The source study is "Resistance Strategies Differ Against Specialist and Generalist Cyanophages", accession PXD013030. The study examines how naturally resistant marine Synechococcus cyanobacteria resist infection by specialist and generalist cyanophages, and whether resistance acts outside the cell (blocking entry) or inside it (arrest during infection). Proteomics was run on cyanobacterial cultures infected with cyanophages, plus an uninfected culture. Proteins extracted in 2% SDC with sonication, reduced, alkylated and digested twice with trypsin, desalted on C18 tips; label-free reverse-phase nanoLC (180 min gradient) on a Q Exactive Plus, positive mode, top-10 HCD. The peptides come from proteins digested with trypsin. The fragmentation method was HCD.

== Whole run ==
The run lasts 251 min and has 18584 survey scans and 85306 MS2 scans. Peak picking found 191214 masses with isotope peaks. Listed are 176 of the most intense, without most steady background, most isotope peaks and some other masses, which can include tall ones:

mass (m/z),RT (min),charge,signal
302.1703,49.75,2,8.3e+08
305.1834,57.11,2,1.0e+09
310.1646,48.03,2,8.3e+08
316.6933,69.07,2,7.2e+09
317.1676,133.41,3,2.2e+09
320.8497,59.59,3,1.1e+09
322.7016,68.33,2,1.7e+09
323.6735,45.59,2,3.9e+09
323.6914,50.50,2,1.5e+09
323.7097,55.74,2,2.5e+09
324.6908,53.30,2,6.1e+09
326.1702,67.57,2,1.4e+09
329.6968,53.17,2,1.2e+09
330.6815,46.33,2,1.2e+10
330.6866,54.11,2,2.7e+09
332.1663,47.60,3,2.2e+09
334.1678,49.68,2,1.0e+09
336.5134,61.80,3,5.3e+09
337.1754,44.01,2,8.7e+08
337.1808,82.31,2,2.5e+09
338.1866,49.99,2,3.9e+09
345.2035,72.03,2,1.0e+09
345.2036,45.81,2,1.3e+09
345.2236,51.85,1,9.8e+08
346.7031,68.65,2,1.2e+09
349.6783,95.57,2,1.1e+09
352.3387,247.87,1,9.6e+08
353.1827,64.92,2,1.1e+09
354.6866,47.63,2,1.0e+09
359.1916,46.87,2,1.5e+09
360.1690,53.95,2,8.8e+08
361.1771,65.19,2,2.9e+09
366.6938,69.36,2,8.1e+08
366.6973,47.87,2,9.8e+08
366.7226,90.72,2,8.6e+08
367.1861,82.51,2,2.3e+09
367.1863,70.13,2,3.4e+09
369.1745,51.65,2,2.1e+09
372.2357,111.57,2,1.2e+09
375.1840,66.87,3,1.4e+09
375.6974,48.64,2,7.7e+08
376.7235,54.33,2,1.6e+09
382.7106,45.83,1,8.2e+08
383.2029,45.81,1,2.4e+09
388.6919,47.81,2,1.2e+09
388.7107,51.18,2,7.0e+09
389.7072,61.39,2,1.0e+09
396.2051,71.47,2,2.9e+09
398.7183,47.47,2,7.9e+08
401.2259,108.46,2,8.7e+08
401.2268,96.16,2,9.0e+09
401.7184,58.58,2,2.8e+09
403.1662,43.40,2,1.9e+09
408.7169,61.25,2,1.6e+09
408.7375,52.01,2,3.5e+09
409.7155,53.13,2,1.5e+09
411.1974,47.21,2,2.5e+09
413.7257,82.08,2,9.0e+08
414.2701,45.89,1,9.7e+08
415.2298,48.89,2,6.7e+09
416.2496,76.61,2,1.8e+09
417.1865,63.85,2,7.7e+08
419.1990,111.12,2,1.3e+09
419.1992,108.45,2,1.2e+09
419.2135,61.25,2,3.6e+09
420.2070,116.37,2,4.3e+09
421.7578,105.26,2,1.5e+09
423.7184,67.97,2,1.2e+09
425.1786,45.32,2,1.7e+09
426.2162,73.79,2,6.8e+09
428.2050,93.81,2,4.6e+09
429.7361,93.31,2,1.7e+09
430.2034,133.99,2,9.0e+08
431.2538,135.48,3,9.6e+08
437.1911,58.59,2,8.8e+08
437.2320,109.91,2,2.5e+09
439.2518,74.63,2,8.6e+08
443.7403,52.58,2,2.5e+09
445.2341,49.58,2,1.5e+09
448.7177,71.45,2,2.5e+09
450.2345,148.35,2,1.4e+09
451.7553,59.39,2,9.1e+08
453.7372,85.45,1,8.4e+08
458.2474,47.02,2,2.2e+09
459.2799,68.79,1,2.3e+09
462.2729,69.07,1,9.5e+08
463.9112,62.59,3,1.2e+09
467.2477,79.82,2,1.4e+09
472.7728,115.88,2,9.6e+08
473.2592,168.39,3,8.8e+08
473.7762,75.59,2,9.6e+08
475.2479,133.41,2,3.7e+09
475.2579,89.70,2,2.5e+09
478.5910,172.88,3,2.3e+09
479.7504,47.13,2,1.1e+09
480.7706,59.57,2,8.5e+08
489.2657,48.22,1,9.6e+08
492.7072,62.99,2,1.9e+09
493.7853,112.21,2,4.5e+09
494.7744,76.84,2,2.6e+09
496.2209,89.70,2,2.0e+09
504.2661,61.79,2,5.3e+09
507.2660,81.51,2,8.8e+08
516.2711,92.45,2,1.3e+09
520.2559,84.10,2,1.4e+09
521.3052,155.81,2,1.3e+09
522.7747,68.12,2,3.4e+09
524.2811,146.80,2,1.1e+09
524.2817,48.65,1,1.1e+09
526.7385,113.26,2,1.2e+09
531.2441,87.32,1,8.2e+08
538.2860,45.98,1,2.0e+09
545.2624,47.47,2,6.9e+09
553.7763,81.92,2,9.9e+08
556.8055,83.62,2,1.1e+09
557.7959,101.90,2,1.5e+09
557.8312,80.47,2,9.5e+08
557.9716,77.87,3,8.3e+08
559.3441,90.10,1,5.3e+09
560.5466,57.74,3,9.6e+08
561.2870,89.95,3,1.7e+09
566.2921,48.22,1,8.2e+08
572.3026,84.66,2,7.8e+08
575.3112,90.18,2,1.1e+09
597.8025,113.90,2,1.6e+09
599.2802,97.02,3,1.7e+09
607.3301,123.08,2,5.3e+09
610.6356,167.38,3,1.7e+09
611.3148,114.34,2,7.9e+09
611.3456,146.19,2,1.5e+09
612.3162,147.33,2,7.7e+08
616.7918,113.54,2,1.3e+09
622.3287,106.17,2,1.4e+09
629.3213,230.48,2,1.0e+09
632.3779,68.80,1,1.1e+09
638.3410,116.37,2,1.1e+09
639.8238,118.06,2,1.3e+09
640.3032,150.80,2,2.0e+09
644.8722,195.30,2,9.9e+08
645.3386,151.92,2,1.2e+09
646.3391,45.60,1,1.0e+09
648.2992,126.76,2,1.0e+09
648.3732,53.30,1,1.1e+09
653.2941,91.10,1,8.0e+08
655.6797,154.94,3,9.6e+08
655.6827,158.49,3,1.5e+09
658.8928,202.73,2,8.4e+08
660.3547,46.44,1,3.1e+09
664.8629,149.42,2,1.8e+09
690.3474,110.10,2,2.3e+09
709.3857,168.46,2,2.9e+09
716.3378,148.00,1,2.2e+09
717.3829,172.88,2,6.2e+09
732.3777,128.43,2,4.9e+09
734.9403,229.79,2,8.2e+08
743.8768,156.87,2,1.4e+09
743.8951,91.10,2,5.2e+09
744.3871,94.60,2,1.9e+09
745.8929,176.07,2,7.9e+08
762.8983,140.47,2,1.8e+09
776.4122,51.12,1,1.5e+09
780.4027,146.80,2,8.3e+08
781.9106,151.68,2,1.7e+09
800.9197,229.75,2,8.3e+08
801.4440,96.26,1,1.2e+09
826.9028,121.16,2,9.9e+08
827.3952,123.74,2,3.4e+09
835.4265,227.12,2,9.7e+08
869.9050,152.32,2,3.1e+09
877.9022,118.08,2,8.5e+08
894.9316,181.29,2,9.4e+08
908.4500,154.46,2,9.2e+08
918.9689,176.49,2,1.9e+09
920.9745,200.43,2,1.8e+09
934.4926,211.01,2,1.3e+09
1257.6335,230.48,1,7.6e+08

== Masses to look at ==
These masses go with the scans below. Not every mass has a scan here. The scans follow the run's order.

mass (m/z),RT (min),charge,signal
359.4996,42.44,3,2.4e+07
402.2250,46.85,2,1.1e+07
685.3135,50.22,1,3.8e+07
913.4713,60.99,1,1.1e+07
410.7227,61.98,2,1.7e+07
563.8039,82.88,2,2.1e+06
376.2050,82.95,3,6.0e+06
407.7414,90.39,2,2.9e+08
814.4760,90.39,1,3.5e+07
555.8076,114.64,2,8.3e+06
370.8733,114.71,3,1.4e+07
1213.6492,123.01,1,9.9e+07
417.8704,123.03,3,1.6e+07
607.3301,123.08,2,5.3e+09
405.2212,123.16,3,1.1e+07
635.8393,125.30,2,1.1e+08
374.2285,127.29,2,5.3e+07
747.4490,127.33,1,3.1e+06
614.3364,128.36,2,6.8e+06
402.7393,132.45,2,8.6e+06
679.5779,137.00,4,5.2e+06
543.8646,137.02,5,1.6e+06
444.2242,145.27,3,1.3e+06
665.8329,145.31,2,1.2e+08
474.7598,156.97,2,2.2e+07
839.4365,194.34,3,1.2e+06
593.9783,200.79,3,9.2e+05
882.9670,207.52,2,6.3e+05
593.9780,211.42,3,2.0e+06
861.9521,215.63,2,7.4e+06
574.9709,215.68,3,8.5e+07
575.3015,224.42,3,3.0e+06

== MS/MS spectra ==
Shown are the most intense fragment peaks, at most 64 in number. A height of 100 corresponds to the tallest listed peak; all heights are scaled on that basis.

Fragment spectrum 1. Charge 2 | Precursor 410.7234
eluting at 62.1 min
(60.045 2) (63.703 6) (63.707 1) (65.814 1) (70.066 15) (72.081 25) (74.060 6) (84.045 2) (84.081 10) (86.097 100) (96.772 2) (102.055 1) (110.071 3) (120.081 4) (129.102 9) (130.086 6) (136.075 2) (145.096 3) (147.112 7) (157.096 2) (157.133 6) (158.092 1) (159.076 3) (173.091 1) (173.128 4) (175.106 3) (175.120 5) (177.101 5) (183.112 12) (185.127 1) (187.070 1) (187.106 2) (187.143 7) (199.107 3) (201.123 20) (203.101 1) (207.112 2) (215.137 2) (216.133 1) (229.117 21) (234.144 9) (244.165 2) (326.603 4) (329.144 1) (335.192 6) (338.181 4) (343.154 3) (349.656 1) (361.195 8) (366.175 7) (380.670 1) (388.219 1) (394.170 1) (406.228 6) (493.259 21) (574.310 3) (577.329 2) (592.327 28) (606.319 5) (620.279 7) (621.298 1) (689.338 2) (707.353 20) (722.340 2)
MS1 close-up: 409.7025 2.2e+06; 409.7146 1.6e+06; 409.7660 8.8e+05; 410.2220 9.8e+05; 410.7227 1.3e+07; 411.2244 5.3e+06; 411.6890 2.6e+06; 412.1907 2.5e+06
Annotation: 60.045 [S immonium], 72.081 [V immonium], 74.060 [T immonium], 84.081 [K-NH3 immonium], 86.097 [L/I immonium], 129.102 [y(1)-H2O], 130.086 [y(1)-NH3], 145.096 [internal-AT-CO], 147.112 [y(1)], 159.076 [internal-SA], 173.091 [internal-AT], 187.106 [internal-VS], 201.123 [a(2)], 216.133 [y(2)-H2O], 229.117 [b(2)], 234.144 [y(2)], 335.192 [y(3)], 388.219 [y(4)-H2O], 406.228 [y(4)], 493.259 [y(5)], 592.327 [y(6)], 689.338 [y(7)-H2O], 707.353 [y(7)]
Match: LDVSATSK (firm, 99%)

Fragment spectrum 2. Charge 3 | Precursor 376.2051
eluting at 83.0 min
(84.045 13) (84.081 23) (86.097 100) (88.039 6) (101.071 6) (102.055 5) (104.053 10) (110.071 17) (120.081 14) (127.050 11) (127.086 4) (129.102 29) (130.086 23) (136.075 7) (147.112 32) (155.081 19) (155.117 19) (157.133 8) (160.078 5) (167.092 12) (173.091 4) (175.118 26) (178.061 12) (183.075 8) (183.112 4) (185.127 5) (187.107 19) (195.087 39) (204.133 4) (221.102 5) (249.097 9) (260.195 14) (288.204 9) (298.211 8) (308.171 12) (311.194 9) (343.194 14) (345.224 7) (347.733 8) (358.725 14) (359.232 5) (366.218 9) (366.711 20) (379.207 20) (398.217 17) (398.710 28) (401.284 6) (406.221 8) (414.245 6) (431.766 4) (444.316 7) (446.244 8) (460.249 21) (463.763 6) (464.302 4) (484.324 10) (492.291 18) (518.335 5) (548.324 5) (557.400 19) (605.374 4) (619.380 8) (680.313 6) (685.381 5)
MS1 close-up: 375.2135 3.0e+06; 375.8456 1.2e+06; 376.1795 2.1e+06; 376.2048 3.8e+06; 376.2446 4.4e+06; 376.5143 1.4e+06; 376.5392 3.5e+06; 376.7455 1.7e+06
Annotation: 84.045 [E-H2O immonium], 86.097 [L/I immonium], 101.071 [Q immonium], 102.055 [a(1)], 104.053 [M immonium], 110.071 [H immonium], 173.091 [a(2)], 175.118 [y(1)], 183.075 [b(2)-H2O], 288.204 [y(2)], 311.194 [y(5)-CH4SO++], 343.194 [y(5)++], 398.710 [y(6)-NH3++], 401.284 [y(3)], 431.766 [y(7)-CH4SO++], 463.763 [y(7)++], 484.324 [y(4)-CH4SO], 548.324 [y(4)], 685.381 [y(5)]
Match: EALQHM(ox)IIR (firm, 99%)
Another precursor seems to contribute: GHLAILK (2+), giving 147.112 [y(1)], 195.087 [b(2)], 260.195 [y(2)], 308.171 [b(3)], 379.207 [b(4)], 444.316 [y(4)], 492.291 [b(5)], 557.400 [y(5)], 605.374 [b(6)]

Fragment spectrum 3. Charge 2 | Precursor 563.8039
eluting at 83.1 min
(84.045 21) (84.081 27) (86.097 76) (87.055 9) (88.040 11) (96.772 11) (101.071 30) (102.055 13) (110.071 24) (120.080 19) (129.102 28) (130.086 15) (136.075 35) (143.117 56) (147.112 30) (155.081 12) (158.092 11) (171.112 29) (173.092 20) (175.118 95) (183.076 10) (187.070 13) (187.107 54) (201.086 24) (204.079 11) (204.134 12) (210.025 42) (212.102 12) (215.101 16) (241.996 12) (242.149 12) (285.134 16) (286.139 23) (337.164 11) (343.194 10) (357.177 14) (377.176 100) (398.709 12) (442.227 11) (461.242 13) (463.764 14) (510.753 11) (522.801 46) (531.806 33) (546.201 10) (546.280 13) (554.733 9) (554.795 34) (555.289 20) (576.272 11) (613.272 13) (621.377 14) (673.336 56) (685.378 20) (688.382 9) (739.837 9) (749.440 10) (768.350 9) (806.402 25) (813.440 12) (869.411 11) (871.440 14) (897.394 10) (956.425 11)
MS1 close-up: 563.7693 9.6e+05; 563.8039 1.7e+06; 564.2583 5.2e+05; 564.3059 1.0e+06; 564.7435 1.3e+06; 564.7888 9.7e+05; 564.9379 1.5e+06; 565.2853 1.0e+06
The same neutral mass as scan 2, at another charge and at about the same time. The peaks in common include scan 2's y(1), y(5), y(5)++ and y(7)++.
Annotation: 84.045 [E-H2O immonium], 86.097 [L/I immonium], 101.071 [Q immonium], 102.055 [a(1)], 110.071 [H immonium], 158.092 [y(1)-NH3], 173.092 [a(2)], 175.118 [y(1)], 183.076 [b(2)-H2O], 201.086 [b(2)], 343.194 [y(5)++], 398.709 [y(6)-NH3++], 442.227 [b(4)], 463.764 [y(7)++], 531.806 [p-CH4SO++], 554.795 [p-H2O++], 555.289 [p-NH3++], 621.377 [y(5)-CH4SO], 685.378 [y(5)], 749.440 [y(6)-CH4SO], 813.440 [y(6)]
Match: EALQHM(ox)IIR (firm, 98%)

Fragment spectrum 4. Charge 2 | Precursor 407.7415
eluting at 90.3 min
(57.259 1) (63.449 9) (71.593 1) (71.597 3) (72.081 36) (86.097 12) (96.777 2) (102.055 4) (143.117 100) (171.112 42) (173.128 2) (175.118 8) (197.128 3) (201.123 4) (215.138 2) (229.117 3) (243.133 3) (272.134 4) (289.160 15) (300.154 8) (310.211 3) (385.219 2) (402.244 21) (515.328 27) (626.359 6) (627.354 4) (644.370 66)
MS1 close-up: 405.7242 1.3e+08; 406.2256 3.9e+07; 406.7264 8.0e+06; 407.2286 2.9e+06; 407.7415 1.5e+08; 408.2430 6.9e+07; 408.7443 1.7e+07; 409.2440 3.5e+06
Annotation: 72.081 [V immonium], 86.097 [L/I immonium], 102.055 [E immonium], 143.117 [a(2)], 171.112 [b(2)], 175.118 [y(1)], 201.123 [internal-VE-CO], 215.138 [internal-EL-CO], 229.117 [internal-VE], 243.133 [internal-EL], 272.134 [y(2)-NH3], 289.160 [y(2)], 300.154 [b(3)], 385.219 [y(3)-NH3], 402.244 [y(3)], 515.328 [y(4)], 626.359 [y(5)-H2O], 644.370 [y(5)]
Match: AVELINR (firm, 99%)

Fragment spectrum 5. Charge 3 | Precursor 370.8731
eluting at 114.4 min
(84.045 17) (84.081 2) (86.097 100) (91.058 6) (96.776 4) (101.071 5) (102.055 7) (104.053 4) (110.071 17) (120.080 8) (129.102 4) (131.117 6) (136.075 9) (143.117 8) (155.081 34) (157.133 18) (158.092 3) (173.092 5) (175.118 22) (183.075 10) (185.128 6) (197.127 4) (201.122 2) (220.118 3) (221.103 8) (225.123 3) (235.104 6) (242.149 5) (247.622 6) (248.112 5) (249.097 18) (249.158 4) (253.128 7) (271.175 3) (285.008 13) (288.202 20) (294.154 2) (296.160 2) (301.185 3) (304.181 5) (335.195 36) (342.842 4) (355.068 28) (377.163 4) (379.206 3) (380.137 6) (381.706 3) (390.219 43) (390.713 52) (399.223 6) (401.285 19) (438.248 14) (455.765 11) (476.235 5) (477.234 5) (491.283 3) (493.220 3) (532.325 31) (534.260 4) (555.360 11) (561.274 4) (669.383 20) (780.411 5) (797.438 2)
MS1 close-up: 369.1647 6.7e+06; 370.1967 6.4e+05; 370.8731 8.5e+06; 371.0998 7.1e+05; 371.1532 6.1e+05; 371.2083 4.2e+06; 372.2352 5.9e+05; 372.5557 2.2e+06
Relative to scan 3, the neutral mass is about 16.00 Da lighter. Shared peaks include that scan's y(1). Moved by the same mass, divided by the ion's charge: that scan's y(5) to 669.383, y(5)++ to 335.195, y(6) to 797.438, y(7)++ to 455.765.
Annotation: 84.045 [E-H2O immonium], 86.097 [L/I immonium], 101.071 [Q immonium], 102.055 [a(1)], 104.053 [M immonium], 110.071 [H immonium], 157.133 [internal-AL-CO], 158.092 [y(1)-NH3], 173.092 [a(2)], 175.118 [y(1)], 183.075 [b(2)-H2O], 185.128 [internal-AL], 242.149 [internal-LQ], 271.175 [y(2)-NH3], 288.202 [y(2)], 296.160 [b(3)-H2O], 304.181 [y(7)+++], 335.195 [y(5)++], 379.206 [internal-LQH], 390.713 [y(6)-NH3++], 399.223 [y(6)++], 401.285 [y(3)], 455.765 [y(7)++], 491.283 [y(8)++], 532.325 [y(4)], 561.274 [b(5)-H2O], 669.383 [y(5)], 780.411 [y(6)-NH3], 797.438 [y(6)]
Match: EALQHMIIR (firm, 99%)

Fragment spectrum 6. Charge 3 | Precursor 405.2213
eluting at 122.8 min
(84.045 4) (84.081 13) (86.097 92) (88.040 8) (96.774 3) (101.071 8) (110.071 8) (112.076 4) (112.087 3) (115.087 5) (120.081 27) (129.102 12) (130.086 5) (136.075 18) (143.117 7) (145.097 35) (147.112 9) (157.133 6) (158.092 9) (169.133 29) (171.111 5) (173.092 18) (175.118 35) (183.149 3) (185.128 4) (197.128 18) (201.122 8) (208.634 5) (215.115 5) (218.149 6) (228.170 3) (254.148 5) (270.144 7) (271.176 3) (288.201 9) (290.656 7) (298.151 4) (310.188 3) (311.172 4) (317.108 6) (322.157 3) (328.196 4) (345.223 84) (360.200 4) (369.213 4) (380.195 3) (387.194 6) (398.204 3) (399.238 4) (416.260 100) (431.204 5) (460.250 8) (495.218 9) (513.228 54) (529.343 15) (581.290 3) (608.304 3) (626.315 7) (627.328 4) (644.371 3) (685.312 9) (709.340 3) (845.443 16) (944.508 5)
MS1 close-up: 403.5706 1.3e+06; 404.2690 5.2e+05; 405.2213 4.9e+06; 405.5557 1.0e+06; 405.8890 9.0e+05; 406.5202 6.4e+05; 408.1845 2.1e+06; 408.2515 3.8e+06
Annotation: 86.097 [L/I immonium], 88.040 [D immonium], 112.087 [R-NH3 immonium], 143.117 [internal-GL-CO], 145.097 [a(2)], 157.133 [internal-LA-CO], 158.092 [y(1)-NH3], 169.133 [internal-PV-CO], 171.111 [internal-GL], 173.092 [b(2)], 175.118 [y(1)], 185.128 [internal-LA], 197.128 [internal-PV], 208.634 [y(4)++], 254.148 [internal-PVG], 270.144 [b(3)], 271.176 [y(2)-NH3], 288.201 [y(2)], 311.172 [internal-PVGG], 317.108 [internal-GGSD], 328.196 [y(3)-NH3], 345.223 [y(3)], 369.213 [b(4)], 398.204 [internal-PVGGS], 399.238 [y(4)-NH3], 416.260 [y(4)], 513.228 [internal-PVGGSD], 529.343 [y(5)], 644.371 [y(6)], 685.312 [b(8)], 845.443 [y(9)], 944.508 [y(10)]
Match: TAPVGGSDLAGLR (firm, 99%)

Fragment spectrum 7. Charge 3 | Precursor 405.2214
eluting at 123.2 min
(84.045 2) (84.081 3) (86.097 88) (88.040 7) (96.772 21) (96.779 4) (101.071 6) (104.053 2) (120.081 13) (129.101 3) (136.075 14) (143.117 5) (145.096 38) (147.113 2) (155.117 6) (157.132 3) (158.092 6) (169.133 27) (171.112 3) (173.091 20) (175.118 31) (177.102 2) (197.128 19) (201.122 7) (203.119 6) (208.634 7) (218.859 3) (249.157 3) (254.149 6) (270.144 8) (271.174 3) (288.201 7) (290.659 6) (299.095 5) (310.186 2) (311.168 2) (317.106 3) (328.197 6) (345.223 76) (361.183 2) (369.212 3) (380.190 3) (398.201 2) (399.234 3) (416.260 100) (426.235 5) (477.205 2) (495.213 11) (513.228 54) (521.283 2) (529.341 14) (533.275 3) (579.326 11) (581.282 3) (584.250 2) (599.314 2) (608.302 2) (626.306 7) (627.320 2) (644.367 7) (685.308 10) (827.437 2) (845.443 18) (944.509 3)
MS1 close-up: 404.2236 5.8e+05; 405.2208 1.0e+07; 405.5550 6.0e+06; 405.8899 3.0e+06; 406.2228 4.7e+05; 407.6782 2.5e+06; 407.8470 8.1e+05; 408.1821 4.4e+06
The same precursor as scan 6 and at about the same time. Shared peaks include scan 6's y(2), y(3), y(4), y(4)++, y(5), y(6), y(9) and y(10).
Annotation: 86.097 [L/I immonium], 88.040 [D immonium], 143.117 [internal-GL-CO], 145.096 [a(2)], 158.092 [y(1)-NH3], 169.133 [internal-PV-CO], 171.112 [internal-GL], 173.091 [b(2)], 175.118 [y(1)], 197.128 [internal-PV], 208.634 [y(4)++], 254.149 [internal-PVG], 270.144 [b(3)], 271.174 [y(2)-NH3], 288.201 [y(2)], 311.168 [internal-PVGG], 317.106 [internal-GGSD], 328.197 [y(3)-NH3], 345.223 [y(3)], 369.212 [b(4)], 398.201 [internal-PVGGS], 399.234 [y(4)-NH3], 416.260 [y(4)], 426.235 [b(5)], 513.228 [internal-PVGGSD], 521.283 [y(11)++], 529.341 [y(5)], 644.367 [y(6)], 685.308 [b(8)], 827.437 [y(9)-H2O], 845.443 [y(9)], 944.509 [y(10)]
Match: TAPVGGSDLAGLR (firm, 99%)

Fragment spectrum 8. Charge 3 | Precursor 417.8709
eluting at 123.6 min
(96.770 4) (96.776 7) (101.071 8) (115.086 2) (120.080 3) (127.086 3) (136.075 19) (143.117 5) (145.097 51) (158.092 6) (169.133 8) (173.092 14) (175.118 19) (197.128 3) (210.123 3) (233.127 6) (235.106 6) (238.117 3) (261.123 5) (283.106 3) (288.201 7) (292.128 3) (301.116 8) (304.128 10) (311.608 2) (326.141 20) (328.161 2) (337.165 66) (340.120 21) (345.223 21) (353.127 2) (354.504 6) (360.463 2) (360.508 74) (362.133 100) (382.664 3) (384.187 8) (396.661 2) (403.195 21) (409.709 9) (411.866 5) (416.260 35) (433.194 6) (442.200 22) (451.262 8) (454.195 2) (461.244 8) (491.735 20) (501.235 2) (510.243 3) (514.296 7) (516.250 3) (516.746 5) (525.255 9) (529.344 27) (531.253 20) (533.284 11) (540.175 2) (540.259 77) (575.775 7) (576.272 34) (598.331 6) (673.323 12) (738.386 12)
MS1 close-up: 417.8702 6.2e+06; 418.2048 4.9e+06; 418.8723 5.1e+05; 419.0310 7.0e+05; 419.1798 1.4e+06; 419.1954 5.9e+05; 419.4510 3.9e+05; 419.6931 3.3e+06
Compared with scan 7, this peptide measures about 37.95 Da heavier. Shared peaks include scan 7's b(2), y(1), y(2), y(3), y(4) and y(5). Shifted by that mass, divided by the ion's charge: that scan's y(11)++ to 540.259.
Annotation: 145.097 [a(2)], 158.092 [y(1)-NH3], 173.092 [b(2)], 175.118 [y(1)], 288.201 [y(2)], 345.223 [y(3)], 360.508 [y(11)+++], 384.187 [y(12)+++], 411.866 [p-H2O+++], 416.260 [y(4)], 433.194 [y(9)-H2O++], 442.200 [y(9)++], 491.735 [y(10)++], 529.344 [y(5)], 531.253 [y(11)-H2O++], 540.259 [y(11)++], 575.775 [y(12)++]
Match: TAPVGGSDLAGLR + a calcium ion in place of two protons (+37.947 Da) (site open) (good, 90%)

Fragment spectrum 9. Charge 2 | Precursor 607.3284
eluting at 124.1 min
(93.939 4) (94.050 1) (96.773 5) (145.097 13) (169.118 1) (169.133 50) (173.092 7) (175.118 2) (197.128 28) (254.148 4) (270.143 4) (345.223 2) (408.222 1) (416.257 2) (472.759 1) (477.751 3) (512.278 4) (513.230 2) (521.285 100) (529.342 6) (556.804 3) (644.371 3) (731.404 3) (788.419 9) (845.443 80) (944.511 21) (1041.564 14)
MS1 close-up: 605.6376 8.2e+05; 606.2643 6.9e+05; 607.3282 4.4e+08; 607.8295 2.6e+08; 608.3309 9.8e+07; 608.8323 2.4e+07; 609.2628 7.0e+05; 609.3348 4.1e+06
Same neutral mass as scan 7, at another charge. Recurring here: that scan's y(1), y(3), y(4), y(5), y(6), y(9), y(10) and y(11)++.
Annotation: 145.097 [a(2)], 169.133 [internal-PV-CO], 173.092 [b(2)], 175.118 [y(1)], 197.128 [internal-PV], 254.148 [internal-PVG], 270.143 [b(3)], 345.223 [y(3)], 408.222 [b(5)-H2O], 416.257 [y(4)], 472.759 [y(10)++], 512.278 [y(11)-H2O++], 513.230 [internal-PVGGSD], 521.285 [y(11)++], 529.342 [y(5)], 556.804 [y(12)++], 644.371 [y(6)], 731.404 [y(7)], 788.419 [y(8)], 845.443 [y(9)], 944.511 [y(10)], 1041.564 [y(11)]
Match: TAPVGGSDLAGLR (firm, 99%)

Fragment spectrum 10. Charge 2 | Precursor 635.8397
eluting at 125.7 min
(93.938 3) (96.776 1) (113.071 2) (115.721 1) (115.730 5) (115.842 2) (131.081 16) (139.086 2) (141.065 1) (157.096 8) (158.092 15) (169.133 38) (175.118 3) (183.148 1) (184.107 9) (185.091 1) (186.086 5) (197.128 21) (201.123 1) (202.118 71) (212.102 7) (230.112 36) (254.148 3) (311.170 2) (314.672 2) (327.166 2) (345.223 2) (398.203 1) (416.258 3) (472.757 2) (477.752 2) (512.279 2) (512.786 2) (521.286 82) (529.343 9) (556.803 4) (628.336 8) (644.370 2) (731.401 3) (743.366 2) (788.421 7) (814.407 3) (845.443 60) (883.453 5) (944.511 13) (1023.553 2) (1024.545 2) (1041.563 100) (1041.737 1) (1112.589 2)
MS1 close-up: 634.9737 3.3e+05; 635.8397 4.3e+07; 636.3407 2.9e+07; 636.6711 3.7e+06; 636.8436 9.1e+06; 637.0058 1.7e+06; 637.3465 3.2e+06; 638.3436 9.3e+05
Relative to scan 7, this peptide measures about 57.02 Da heavier. Recurring here: that scan's y(1), y(3), y(4), y(5), y(6), y(9), y(10) and y(11)++. Moved by the same mass: scan 7's b(2) to 230.112, b(3) to 327.166.
Annotation: 131.081 [a(1)], 157.096 [internal-VG], 158.092 [y(1)-NH3], 169.133 [internal-PV-CO], 175.118 [y(1)], 197.128 [internal-PV], 202.118 [a(2)], 212.102 [b(2)-H2O], 230.112 [b(2)], 254.148 [internal-PVG], 311.170 [internal-PVGG], 327.166 [b(3)], 345.223 [y(3)], 398.203 [internal-PVGGS], 416.258 [y(4)], 472.757 [y(10)++], 512.279 [y(11)-H2O++], 521.286 [y(11)++], 529.343 [y(5)], 556.803 [y(12)++], 644.370 [y(6)], 731.401 [y(7)], 788.421 [y(8)], 845.443 [y(9)], 944.511 [y(10)], 1023.553 [y(11)-H2O], 1024.545 [y(11)-NH3], 1041.563 [y(11)]
Match: (cam)-TAPVGGSDLAGLR (fair, 75%)

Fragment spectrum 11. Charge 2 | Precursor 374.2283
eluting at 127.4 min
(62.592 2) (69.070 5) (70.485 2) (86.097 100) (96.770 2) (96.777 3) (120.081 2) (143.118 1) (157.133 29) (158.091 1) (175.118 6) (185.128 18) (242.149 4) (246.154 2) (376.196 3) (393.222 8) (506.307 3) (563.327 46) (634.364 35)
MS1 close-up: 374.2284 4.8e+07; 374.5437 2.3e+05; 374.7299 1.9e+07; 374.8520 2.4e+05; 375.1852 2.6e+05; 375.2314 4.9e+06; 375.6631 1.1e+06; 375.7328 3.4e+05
Annotation: 86.097 [L/I immonium], 120.081 [F immonium], 157.133 [a(2)], 158.091 [y(1)-NH3], 175.118 [y(1)], 185.128 [b(2)], 242.149 [b(3)], 246.154 [y(2)], 376.196 [y(3)-NH3], 393.222 [y(3)], 506.307 [y(4)], 563.327 [y(5)], 634.364 [y(6)]
Match: IAGLFAR (firm, 99%)

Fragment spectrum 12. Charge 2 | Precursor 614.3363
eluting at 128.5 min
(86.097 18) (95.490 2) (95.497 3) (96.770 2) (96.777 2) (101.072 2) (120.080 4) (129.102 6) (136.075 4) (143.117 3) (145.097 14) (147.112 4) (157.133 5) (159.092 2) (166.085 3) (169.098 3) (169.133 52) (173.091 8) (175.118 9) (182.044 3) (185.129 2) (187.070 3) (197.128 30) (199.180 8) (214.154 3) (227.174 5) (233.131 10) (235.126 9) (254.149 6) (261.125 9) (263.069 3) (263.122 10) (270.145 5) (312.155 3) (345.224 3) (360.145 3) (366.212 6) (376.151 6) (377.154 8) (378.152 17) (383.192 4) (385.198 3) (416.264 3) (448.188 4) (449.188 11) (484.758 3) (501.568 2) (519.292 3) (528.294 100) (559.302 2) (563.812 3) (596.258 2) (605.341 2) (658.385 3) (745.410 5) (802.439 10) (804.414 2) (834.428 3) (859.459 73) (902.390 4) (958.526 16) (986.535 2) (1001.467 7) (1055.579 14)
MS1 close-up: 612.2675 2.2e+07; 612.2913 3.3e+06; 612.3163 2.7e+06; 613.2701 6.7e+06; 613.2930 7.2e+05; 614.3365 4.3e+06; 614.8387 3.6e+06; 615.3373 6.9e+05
Annotation: no ion series assigned
Match: no confident match

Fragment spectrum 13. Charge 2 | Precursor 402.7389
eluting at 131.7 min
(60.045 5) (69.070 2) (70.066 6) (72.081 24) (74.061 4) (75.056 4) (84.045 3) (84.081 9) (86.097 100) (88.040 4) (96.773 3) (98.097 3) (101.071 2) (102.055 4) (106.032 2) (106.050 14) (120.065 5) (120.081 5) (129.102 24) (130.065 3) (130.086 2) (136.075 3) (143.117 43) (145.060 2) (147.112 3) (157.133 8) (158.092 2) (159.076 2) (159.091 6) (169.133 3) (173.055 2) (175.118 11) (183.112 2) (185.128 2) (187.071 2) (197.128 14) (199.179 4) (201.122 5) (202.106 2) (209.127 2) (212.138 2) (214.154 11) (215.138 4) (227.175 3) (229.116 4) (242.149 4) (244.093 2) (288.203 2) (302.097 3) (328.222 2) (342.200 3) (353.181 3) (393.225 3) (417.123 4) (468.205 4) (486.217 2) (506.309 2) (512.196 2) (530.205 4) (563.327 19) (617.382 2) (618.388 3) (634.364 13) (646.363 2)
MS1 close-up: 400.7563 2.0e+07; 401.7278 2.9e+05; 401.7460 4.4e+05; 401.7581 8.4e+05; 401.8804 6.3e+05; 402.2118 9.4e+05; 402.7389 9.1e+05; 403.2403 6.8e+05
Relative to scan 11, this peptide measures about 57.02 Da heavier. The peaks in common include that scan's y(1), y(3), y(4), y(5) and y(6). Moved by the same mass: scan 11's b(2) to 242.149.
Annotation: 86.097 [L/I immonium], 120.081 [F immonium], 143.117 [a(1)], 158.092 [y(1)-NH3], 175.118 [y(1)], 214.154 [a(2)], 242.149 [b(2)], 393.225 [y(3)], 506.309 [y(4)], 563.327 [y(5)], 634.364 [y(6)]
Match: (cam)-IAGLFAR (fair, 70%)

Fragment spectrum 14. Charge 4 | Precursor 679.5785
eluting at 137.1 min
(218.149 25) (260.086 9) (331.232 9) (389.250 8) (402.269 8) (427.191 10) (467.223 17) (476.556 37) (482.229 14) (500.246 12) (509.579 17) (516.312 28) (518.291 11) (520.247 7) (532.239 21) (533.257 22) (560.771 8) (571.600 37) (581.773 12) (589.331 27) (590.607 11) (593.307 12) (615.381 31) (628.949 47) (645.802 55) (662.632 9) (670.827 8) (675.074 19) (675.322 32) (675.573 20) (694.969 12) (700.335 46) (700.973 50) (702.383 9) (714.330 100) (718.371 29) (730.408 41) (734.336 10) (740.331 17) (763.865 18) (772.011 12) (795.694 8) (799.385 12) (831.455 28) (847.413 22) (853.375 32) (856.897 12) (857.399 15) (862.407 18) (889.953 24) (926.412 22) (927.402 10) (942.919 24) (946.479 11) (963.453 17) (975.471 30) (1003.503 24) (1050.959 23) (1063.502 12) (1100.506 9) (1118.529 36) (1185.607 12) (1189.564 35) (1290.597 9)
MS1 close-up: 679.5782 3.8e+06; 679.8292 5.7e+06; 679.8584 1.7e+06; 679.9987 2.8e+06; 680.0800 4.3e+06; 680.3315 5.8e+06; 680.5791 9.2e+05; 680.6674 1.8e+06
Annotation: 218.149 [y(2)], 331.232 [y(3)], 402.269 [y(4)], 476.556 [b(11)+++], 509.579 [b(12)+++], 520.247 [b(4)], 532.239 [b(8)++], 533.257 [b(13)+++], 571.600 [b(14)+++], 581.773 [b(9)++], 590.607 [b(15)+++], 645.802 [b(10)++], 675.074 [p-H2O++++], 675.322 [p-NH3++++], 675.573 [p-NH3++++ isotope], 714.330 [b(11)++], 740.331 [b(6)], 763.865 [b(12)++], 772.011 [b(20)+++], 795.694 [b(21)+++], 799.385 [b(13)++], 856.897 [b(14)++], 857.399 [b(14)++ isotope], 926.412 [b(7)], 946.479 [y(9)], 1003.503 [y(10)], 1118.529 [y(11)], 1189.564 [y(12)], 1290.597 [b(10)]
Match: RYEAYGWHVQHVADGNTDVDAIAK (firm, 99%)

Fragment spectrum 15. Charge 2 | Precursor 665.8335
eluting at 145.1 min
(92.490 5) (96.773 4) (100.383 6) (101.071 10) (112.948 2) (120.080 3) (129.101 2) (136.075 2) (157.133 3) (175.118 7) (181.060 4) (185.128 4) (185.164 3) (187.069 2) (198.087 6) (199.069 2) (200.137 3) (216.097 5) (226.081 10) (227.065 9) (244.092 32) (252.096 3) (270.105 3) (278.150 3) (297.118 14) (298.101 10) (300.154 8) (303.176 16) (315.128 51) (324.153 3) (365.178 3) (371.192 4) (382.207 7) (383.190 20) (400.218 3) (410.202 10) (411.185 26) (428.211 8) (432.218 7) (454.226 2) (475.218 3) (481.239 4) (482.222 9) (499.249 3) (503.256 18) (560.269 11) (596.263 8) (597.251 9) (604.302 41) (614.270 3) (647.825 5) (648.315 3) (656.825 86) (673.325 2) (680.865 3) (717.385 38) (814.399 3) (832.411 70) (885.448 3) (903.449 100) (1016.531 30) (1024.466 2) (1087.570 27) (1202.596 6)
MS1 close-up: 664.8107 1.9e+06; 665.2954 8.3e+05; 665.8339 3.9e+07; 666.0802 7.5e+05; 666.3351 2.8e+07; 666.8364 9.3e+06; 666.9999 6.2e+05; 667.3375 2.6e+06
Annotation: 101.071 [a(1)], 157.133 [internal-AL-CO], 175.118 [y(1)], 185.128 [internal-AL], 187.069 [internal-DA], 216.097 [a(2)], 226.081 [b(2)-H2O], 227.065 [b(2)-NH3], 244.092 [b(2)], 297.118 [b(3)-H2O], 298.101 [b(3)-NH3], 300.154 [internal-DAL], 303.176 [y(3)], 315.128 [b(3)], 371.192 [internal-DALA], 400.218 [a(4)], 410.202 [b(4)-H2O], 411.185 [b(4)-NH3], 428.211 [b(4)], 432.218 [y(4)], 481.239 [b(5)-H2O], 482.222 [b(5)-NH3], 499.249 [b(5)], 503.256 [y(5)], 596.263 [b(6)-H2O], 597.251 [b(6)-NH3], 604.302 [y(6)], 614.270 [b(6)], 656.825 [p-H2O++], 717.385 [y(7)], 814.399 [y(8)-H2O], 832.411 [y(8)], 903.449 [y(9)], 1016.531 [y(10)], 1087.570 [y(11)], 1202.596 [y(12)]
Match: QDALADLTAEGAR (firm, 99%)

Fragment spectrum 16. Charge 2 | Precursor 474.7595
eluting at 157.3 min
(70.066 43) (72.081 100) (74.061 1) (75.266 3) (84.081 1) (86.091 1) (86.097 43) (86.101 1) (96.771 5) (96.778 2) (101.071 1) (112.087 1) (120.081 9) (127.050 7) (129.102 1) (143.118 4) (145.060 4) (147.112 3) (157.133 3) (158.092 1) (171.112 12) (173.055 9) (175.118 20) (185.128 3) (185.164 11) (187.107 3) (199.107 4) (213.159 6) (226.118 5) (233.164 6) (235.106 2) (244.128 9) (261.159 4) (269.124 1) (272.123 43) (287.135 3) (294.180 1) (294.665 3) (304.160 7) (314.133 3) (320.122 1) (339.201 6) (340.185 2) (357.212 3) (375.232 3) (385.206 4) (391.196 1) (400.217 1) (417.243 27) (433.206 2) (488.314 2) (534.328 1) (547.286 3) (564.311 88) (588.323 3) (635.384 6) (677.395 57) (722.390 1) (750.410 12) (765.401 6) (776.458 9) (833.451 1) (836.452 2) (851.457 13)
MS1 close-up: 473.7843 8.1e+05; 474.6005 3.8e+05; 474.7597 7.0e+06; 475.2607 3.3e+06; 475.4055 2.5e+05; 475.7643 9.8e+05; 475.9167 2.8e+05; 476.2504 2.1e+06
Annotation: 70.066 [P immonium], 74.061 [T immonium], 86.097 [L/I immonium], 112.087 [R-NH3 immonium], 120.081 [F immonium], 158.092 [y(1)-NH3], 171.112 [a(2)], 175.118 [y(1)], 199.107 [b(2)], 314.133 [b(3)], 375.232 [y(3)], 488.314 [y(4)], 635.384 [y(5)], 750.410 [y(6)], 833.451 [y(7)-H2O], 851.457 [y(7)]
Match: PTDFLSIR (good, 90%)

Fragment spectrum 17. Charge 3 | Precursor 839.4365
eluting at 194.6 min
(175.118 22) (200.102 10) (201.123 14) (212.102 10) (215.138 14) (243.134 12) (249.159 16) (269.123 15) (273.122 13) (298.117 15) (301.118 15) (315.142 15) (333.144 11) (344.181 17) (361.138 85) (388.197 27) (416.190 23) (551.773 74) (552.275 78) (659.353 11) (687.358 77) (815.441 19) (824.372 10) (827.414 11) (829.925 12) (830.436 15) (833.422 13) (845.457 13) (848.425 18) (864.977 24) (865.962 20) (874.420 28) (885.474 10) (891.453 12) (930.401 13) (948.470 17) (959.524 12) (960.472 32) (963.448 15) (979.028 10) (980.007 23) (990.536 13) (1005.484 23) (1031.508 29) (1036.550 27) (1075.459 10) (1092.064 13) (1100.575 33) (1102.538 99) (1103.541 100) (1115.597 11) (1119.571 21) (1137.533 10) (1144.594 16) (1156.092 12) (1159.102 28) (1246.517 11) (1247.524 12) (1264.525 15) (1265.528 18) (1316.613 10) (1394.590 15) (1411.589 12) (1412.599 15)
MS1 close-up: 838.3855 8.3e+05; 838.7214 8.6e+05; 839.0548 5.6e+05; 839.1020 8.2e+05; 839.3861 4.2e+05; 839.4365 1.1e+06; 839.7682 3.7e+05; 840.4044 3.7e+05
Annotation: 175.118 [y(1)], 298.117 [b(2)-NH3], 315.142 [b(2)], 416.190 [y(4)-H2O], 815.441 [y(16)++], 864.977 [y(17)++], 874.420 [y(8)], 979.028 [y(19)++], 1036.550 [y(20)++], 1092.064 [y(21)-NH3++], 1100.575 [y(21)++], 1115.597 [y(10)], 1156.092 [y(22)-NH3++]
Match: WQQDEVVSGLGLSLKPTELDGSR with an M+2 precursor (good, 90%)

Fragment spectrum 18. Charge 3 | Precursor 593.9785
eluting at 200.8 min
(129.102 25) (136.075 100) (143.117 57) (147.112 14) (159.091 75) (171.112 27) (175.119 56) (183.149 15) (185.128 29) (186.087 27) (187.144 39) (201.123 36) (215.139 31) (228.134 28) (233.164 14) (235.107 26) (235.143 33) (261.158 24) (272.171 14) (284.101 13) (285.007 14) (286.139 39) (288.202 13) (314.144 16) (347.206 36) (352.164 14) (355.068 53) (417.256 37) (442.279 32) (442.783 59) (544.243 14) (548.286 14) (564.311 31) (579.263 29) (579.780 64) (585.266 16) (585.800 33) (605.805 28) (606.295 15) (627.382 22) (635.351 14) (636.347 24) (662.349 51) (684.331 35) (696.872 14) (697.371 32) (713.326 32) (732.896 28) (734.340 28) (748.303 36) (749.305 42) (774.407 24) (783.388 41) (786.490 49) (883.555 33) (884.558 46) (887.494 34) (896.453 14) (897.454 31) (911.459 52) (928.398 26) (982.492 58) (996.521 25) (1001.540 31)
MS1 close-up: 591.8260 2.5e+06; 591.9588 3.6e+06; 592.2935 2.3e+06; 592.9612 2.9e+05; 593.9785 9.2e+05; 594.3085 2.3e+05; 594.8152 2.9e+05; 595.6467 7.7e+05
Annotation: 129.102 [y(1)-H2O], 147.112 [y(1)], 548.286 [y(10)++], 605.805 [y(11)++], 662.349 [y(12)++], 684.331 [y(5)], 783.388 [y(6)], 911.459 [y(8)], 982.492 [y(9)]
Match: AGNTLLDIAGAVEDH(cam)VK (speculative, 25%); alternatively AGNTLLDIAGAVE(cam)DHVK (speculative, 5%); alternatively AGNTLLDIAGAVED(cam)HVK (speculative, 5%)

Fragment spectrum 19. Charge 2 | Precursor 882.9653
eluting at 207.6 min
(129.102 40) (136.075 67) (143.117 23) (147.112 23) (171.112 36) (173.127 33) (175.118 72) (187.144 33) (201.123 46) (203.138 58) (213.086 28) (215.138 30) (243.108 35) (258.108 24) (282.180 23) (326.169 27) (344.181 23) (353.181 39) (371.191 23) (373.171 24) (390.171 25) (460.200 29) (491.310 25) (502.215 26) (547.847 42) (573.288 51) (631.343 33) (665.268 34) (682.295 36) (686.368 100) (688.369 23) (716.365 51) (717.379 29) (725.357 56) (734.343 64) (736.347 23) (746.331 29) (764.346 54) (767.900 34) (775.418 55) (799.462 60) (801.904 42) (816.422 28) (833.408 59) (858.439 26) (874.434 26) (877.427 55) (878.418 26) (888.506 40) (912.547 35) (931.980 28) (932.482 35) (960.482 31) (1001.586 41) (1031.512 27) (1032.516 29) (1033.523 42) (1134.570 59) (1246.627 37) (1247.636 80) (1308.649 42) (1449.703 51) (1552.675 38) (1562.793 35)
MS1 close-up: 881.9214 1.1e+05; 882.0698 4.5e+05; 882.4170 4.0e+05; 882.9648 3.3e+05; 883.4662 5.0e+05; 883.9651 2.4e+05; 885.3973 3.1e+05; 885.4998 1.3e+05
Annotation: 136.075 [Y immonium], 143.117 [a(2)], 171.112 [b(2)], 203.138 [y(2)], 373.171 [b(4)], 460.200 [internal-SEKD], 502.215 [b(5)], 665.268 [b(6)], 688.369 [y(12)-NH3++], 725.357 [b(13)++], 736.347 [a(7)], 746.331 [b(7)-H2O], 764.346 [b(7)], 775.418 [y(7)], 877.427 [b(8)], 888.506 [y(8)], 1001.586 [y(9)], 1449.703 [b(13)], 1562.793 [b(14)]
Match: LGSDEYVLLSEKDILA (firm, 99%)

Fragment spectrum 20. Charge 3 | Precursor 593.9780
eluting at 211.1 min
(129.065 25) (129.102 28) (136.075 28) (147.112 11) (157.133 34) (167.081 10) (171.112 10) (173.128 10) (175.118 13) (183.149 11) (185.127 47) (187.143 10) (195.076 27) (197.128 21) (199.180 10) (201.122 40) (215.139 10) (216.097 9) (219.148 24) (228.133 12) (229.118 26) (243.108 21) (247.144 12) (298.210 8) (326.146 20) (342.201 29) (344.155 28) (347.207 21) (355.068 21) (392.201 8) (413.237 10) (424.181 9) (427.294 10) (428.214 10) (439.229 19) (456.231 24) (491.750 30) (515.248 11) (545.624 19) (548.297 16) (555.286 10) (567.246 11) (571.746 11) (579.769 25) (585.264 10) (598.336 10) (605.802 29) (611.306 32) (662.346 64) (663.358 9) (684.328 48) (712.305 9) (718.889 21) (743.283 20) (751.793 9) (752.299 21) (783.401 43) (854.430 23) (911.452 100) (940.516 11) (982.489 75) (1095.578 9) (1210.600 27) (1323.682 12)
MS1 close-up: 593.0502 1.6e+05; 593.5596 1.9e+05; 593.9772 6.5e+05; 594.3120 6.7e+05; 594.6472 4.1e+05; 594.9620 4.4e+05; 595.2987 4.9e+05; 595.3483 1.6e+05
Annotation: 129.065 [b(2)], 129.102 [y(1)-H2O], 147.112 [y(1)], 157.133 [internal-IA-CO], 171.112 [internal-AV], 185.127 [internal-IA], 187.143 [internal-TL-CO], 197.128 [internal-TL-H2O], 201.122 [internal-LD-CO], 215.139 [internal-TL], 216.097 [internal-NT], 228.133 [internal-GAV], 229.118 [internal-LD], 243.108 [b(3)], 326.146 [b(4)-H2O], 342.201 [internal-LLD], 344.155 [b(4)], 392.201 [y(6)++], 413.237 [internal-LDIA], 439.229 [b(5)-H2O], 456.231 [y(8)++], 491.750 [y(9)++], 555.286 [y(4)], 605.802 [y(11)++], 662.346 [y(12)++], 684.328 [y(5)], 718.889 [y(13)++], 783.401 [y(6)], 854.430 [y(7)], 911.452 [y(8)], 982.489 [y(9)], 1095.578 [y(10)], 1210.600 [y(11)], 1323.682 [y(12)]
Match: AGNTLLDIAGAVEDH(cam)VK (tentative, 60%); alternatively AGNTLLDIAGAVED(cam)HVK (speculative, 10%)

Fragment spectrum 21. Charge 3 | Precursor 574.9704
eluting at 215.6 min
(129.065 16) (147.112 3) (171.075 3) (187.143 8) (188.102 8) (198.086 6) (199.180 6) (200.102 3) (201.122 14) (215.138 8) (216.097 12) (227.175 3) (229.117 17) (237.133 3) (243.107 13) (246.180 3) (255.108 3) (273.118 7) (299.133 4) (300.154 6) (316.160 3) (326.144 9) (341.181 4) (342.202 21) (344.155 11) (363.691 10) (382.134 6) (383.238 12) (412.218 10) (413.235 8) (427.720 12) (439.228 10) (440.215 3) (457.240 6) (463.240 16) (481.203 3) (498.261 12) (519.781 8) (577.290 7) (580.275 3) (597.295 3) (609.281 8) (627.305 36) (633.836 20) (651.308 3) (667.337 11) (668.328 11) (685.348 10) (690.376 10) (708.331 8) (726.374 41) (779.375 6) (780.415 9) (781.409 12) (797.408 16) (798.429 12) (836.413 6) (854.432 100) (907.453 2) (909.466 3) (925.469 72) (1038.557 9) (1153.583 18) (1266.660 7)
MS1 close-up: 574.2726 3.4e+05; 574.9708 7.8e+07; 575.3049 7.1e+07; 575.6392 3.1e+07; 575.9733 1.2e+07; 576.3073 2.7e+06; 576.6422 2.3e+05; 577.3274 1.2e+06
Annotation: 129.065 [b(2)], 147.112 [y(1)], 187.143 [internal-TL-CO], 188.102 [internal-NT-CO], 198.086 [internal-NT-H2O], 199.180 [internal-LL-CO], 200.102 [internal-AGA], 201.122 [internal-LD-CO], 215.138 [internal-TL], 216.097 [internal-NT], 227.175 [internal-LL], 229.117 [internal-LD], 237.133 [internal-HV], 243.107 [b(3)], 246.180 [y(2)], 255.108 [internal-GNT-H2O], 273.118 [internal-GNT], 300.154 [internal-DIA], 316.160 [a(4)], 326.144 [b(4)-H2O], 342.202 [internal-LLD], 344.155 [b(4)], 363.691 [y(6)++], 382.134 [internal-EDH], 383.238 [y(3)], 413.235 [internal-LDIA], 427.720 [y(8)++], 439.228 [b(5)-H2O], 440.215 [b(5)-NH3], 457.240 [b(5)], 463.240 [y(9)++], 481.203 [internal-VEDH], 498.261 [y(4)], 519.781 [y(10)++], 577.290 [y(11)++], 627.305 [y(5)], 633.836 [y(12)++], 667.337 [b(7)-H2O], 668.328 [b(7)-NH3], 685.348 [b(7)], 690.376 [y(13)++], 726.374 [y(6)], 780.415 [b(8)-H2O], 781.409 [b(8)-NH3], 797.408 [y(7)], 798.429 [b(8)], 836.413 [y(8)-H2O], 854.432 [y(8)], 907.453 [y(9)-H2O], 909.466 [b(10)-NH3], 925.469 [y(9)], 1038.557 [y(10)], 1153.583 [y(11)], 1266.660 [y(12)]
Match: AGNTLLDIAGAVEDHVK (firm, 99%)

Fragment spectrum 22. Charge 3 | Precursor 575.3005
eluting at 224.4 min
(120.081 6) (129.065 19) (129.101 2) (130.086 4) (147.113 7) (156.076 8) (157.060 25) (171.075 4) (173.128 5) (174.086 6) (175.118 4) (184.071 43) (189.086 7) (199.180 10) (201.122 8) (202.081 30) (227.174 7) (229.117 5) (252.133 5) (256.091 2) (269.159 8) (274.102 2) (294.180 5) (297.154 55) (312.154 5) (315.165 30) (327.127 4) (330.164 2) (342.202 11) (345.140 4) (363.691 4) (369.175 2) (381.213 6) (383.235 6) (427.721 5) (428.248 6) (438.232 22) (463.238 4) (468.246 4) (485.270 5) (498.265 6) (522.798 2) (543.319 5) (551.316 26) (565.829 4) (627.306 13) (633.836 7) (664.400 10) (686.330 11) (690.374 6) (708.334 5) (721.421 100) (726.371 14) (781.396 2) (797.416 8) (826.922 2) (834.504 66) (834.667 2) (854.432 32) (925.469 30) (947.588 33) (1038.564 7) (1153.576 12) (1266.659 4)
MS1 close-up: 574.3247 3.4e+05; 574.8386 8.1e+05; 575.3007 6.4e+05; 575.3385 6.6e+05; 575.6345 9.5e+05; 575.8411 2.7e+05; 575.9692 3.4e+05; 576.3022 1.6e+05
Relative to scan 21, the neutral mass is about 0.99 Da heavier. Shared peaks include that scan's y(8)++, y(9), y(9)++, y(10), y(11), y(12), y(12)++ and y(13)++. Moved by the same mass: scan 21's b(4) to 345.140, b(7) to 686.330.
Annotation: 129.065 [b(2)], 129.101 [y(1)-H2O], 130.086 [y(1)-NH3], 147.113 [y(1)], 256.091 [internal-GN(deam)T-H2O], 274.102 [internal-GN(deam)T], 312.154 [internal-N(deam)TL-H2O], 327.127 [b(4)-H2O], 330.164 [internal-N(deam)TL], 342.202 [internal-LLD], 345.140 [b(4)], 363.691 [y(6)++], 383.235 [y(3)], 427.721 [y(8)++], 463.238 [y(9)++], 498.265 [y(4)], 627.306 [y(5)], 633.836 [y(12)++], 686.330 [b(7)], 690.374 [y(13)++], 726.371 [y(6)], 781.396 [b(8)-H2O], 797.416 [y(7)], 826.922 [y(16)++], 854.432 [y(8)], 925.469 [y(9)], 1038.564 [y(10)], 1153.576 [y(11)], 1266.659 [y(12)]
Match: AGN(deam)TLLDIAGAVEDHVK (firm, 98%)

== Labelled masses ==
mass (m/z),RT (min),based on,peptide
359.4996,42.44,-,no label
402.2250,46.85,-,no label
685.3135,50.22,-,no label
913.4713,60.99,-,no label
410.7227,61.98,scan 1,LDVSATSK
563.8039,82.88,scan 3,EALQHM(ox)IIR
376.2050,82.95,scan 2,EALQHM(ox)IIR
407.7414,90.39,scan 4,AVELINR
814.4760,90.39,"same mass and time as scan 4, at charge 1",AVELINR
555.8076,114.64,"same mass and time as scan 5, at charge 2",EALQHMIIR
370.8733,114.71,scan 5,EALQHMIIR
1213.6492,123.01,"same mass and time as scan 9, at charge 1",TAPVGGSDLAGLR
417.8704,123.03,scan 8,TAPVGGSDLAGLR with a calcium ion in place of two protons (+37.947 Da) (unlocalised)
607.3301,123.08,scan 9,TAPVGGSDLAGLR
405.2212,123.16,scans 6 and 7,TAPVGGSDLAGLR
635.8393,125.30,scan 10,(cam)-TAPVGGSDLAGLR (uncertain)
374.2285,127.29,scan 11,IAGLFAR
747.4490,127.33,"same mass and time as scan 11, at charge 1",IAGLFAR
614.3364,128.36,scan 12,no label
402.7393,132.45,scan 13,(cam)-IAGLFAR (uncertain)
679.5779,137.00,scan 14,RYEAYGWHVQHVADGNTDVDAIAK
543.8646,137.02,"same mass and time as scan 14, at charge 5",RYEAYGWHVQHVADGNTDVDAIAK
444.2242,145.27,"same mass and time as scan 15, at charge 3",QDALADLTAEGAR
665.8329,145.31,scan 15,QDALADLTAEGAR
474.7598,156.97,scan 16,PTDFLSIR
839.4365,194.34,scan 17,WQQDEVVSGLGLSLKPTELDGSR with an M+2 precursor
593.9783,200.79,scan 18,AGNTLLDIAGAVEDH(cam)VK (only a guess)
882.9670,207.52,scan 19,LGSDEYVLLSEKDILA
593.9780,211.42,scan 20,AGNTLLDIAGAVEDH(cam)VK (uncertain)
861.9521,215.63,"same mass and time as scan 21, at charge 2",AGNTLLDIAGAVEDHVK
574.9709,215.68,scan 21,AGNTLLDIAGAVEDHVK
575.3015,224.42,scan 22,AGN(deam)TLLDIAGAVEDHVK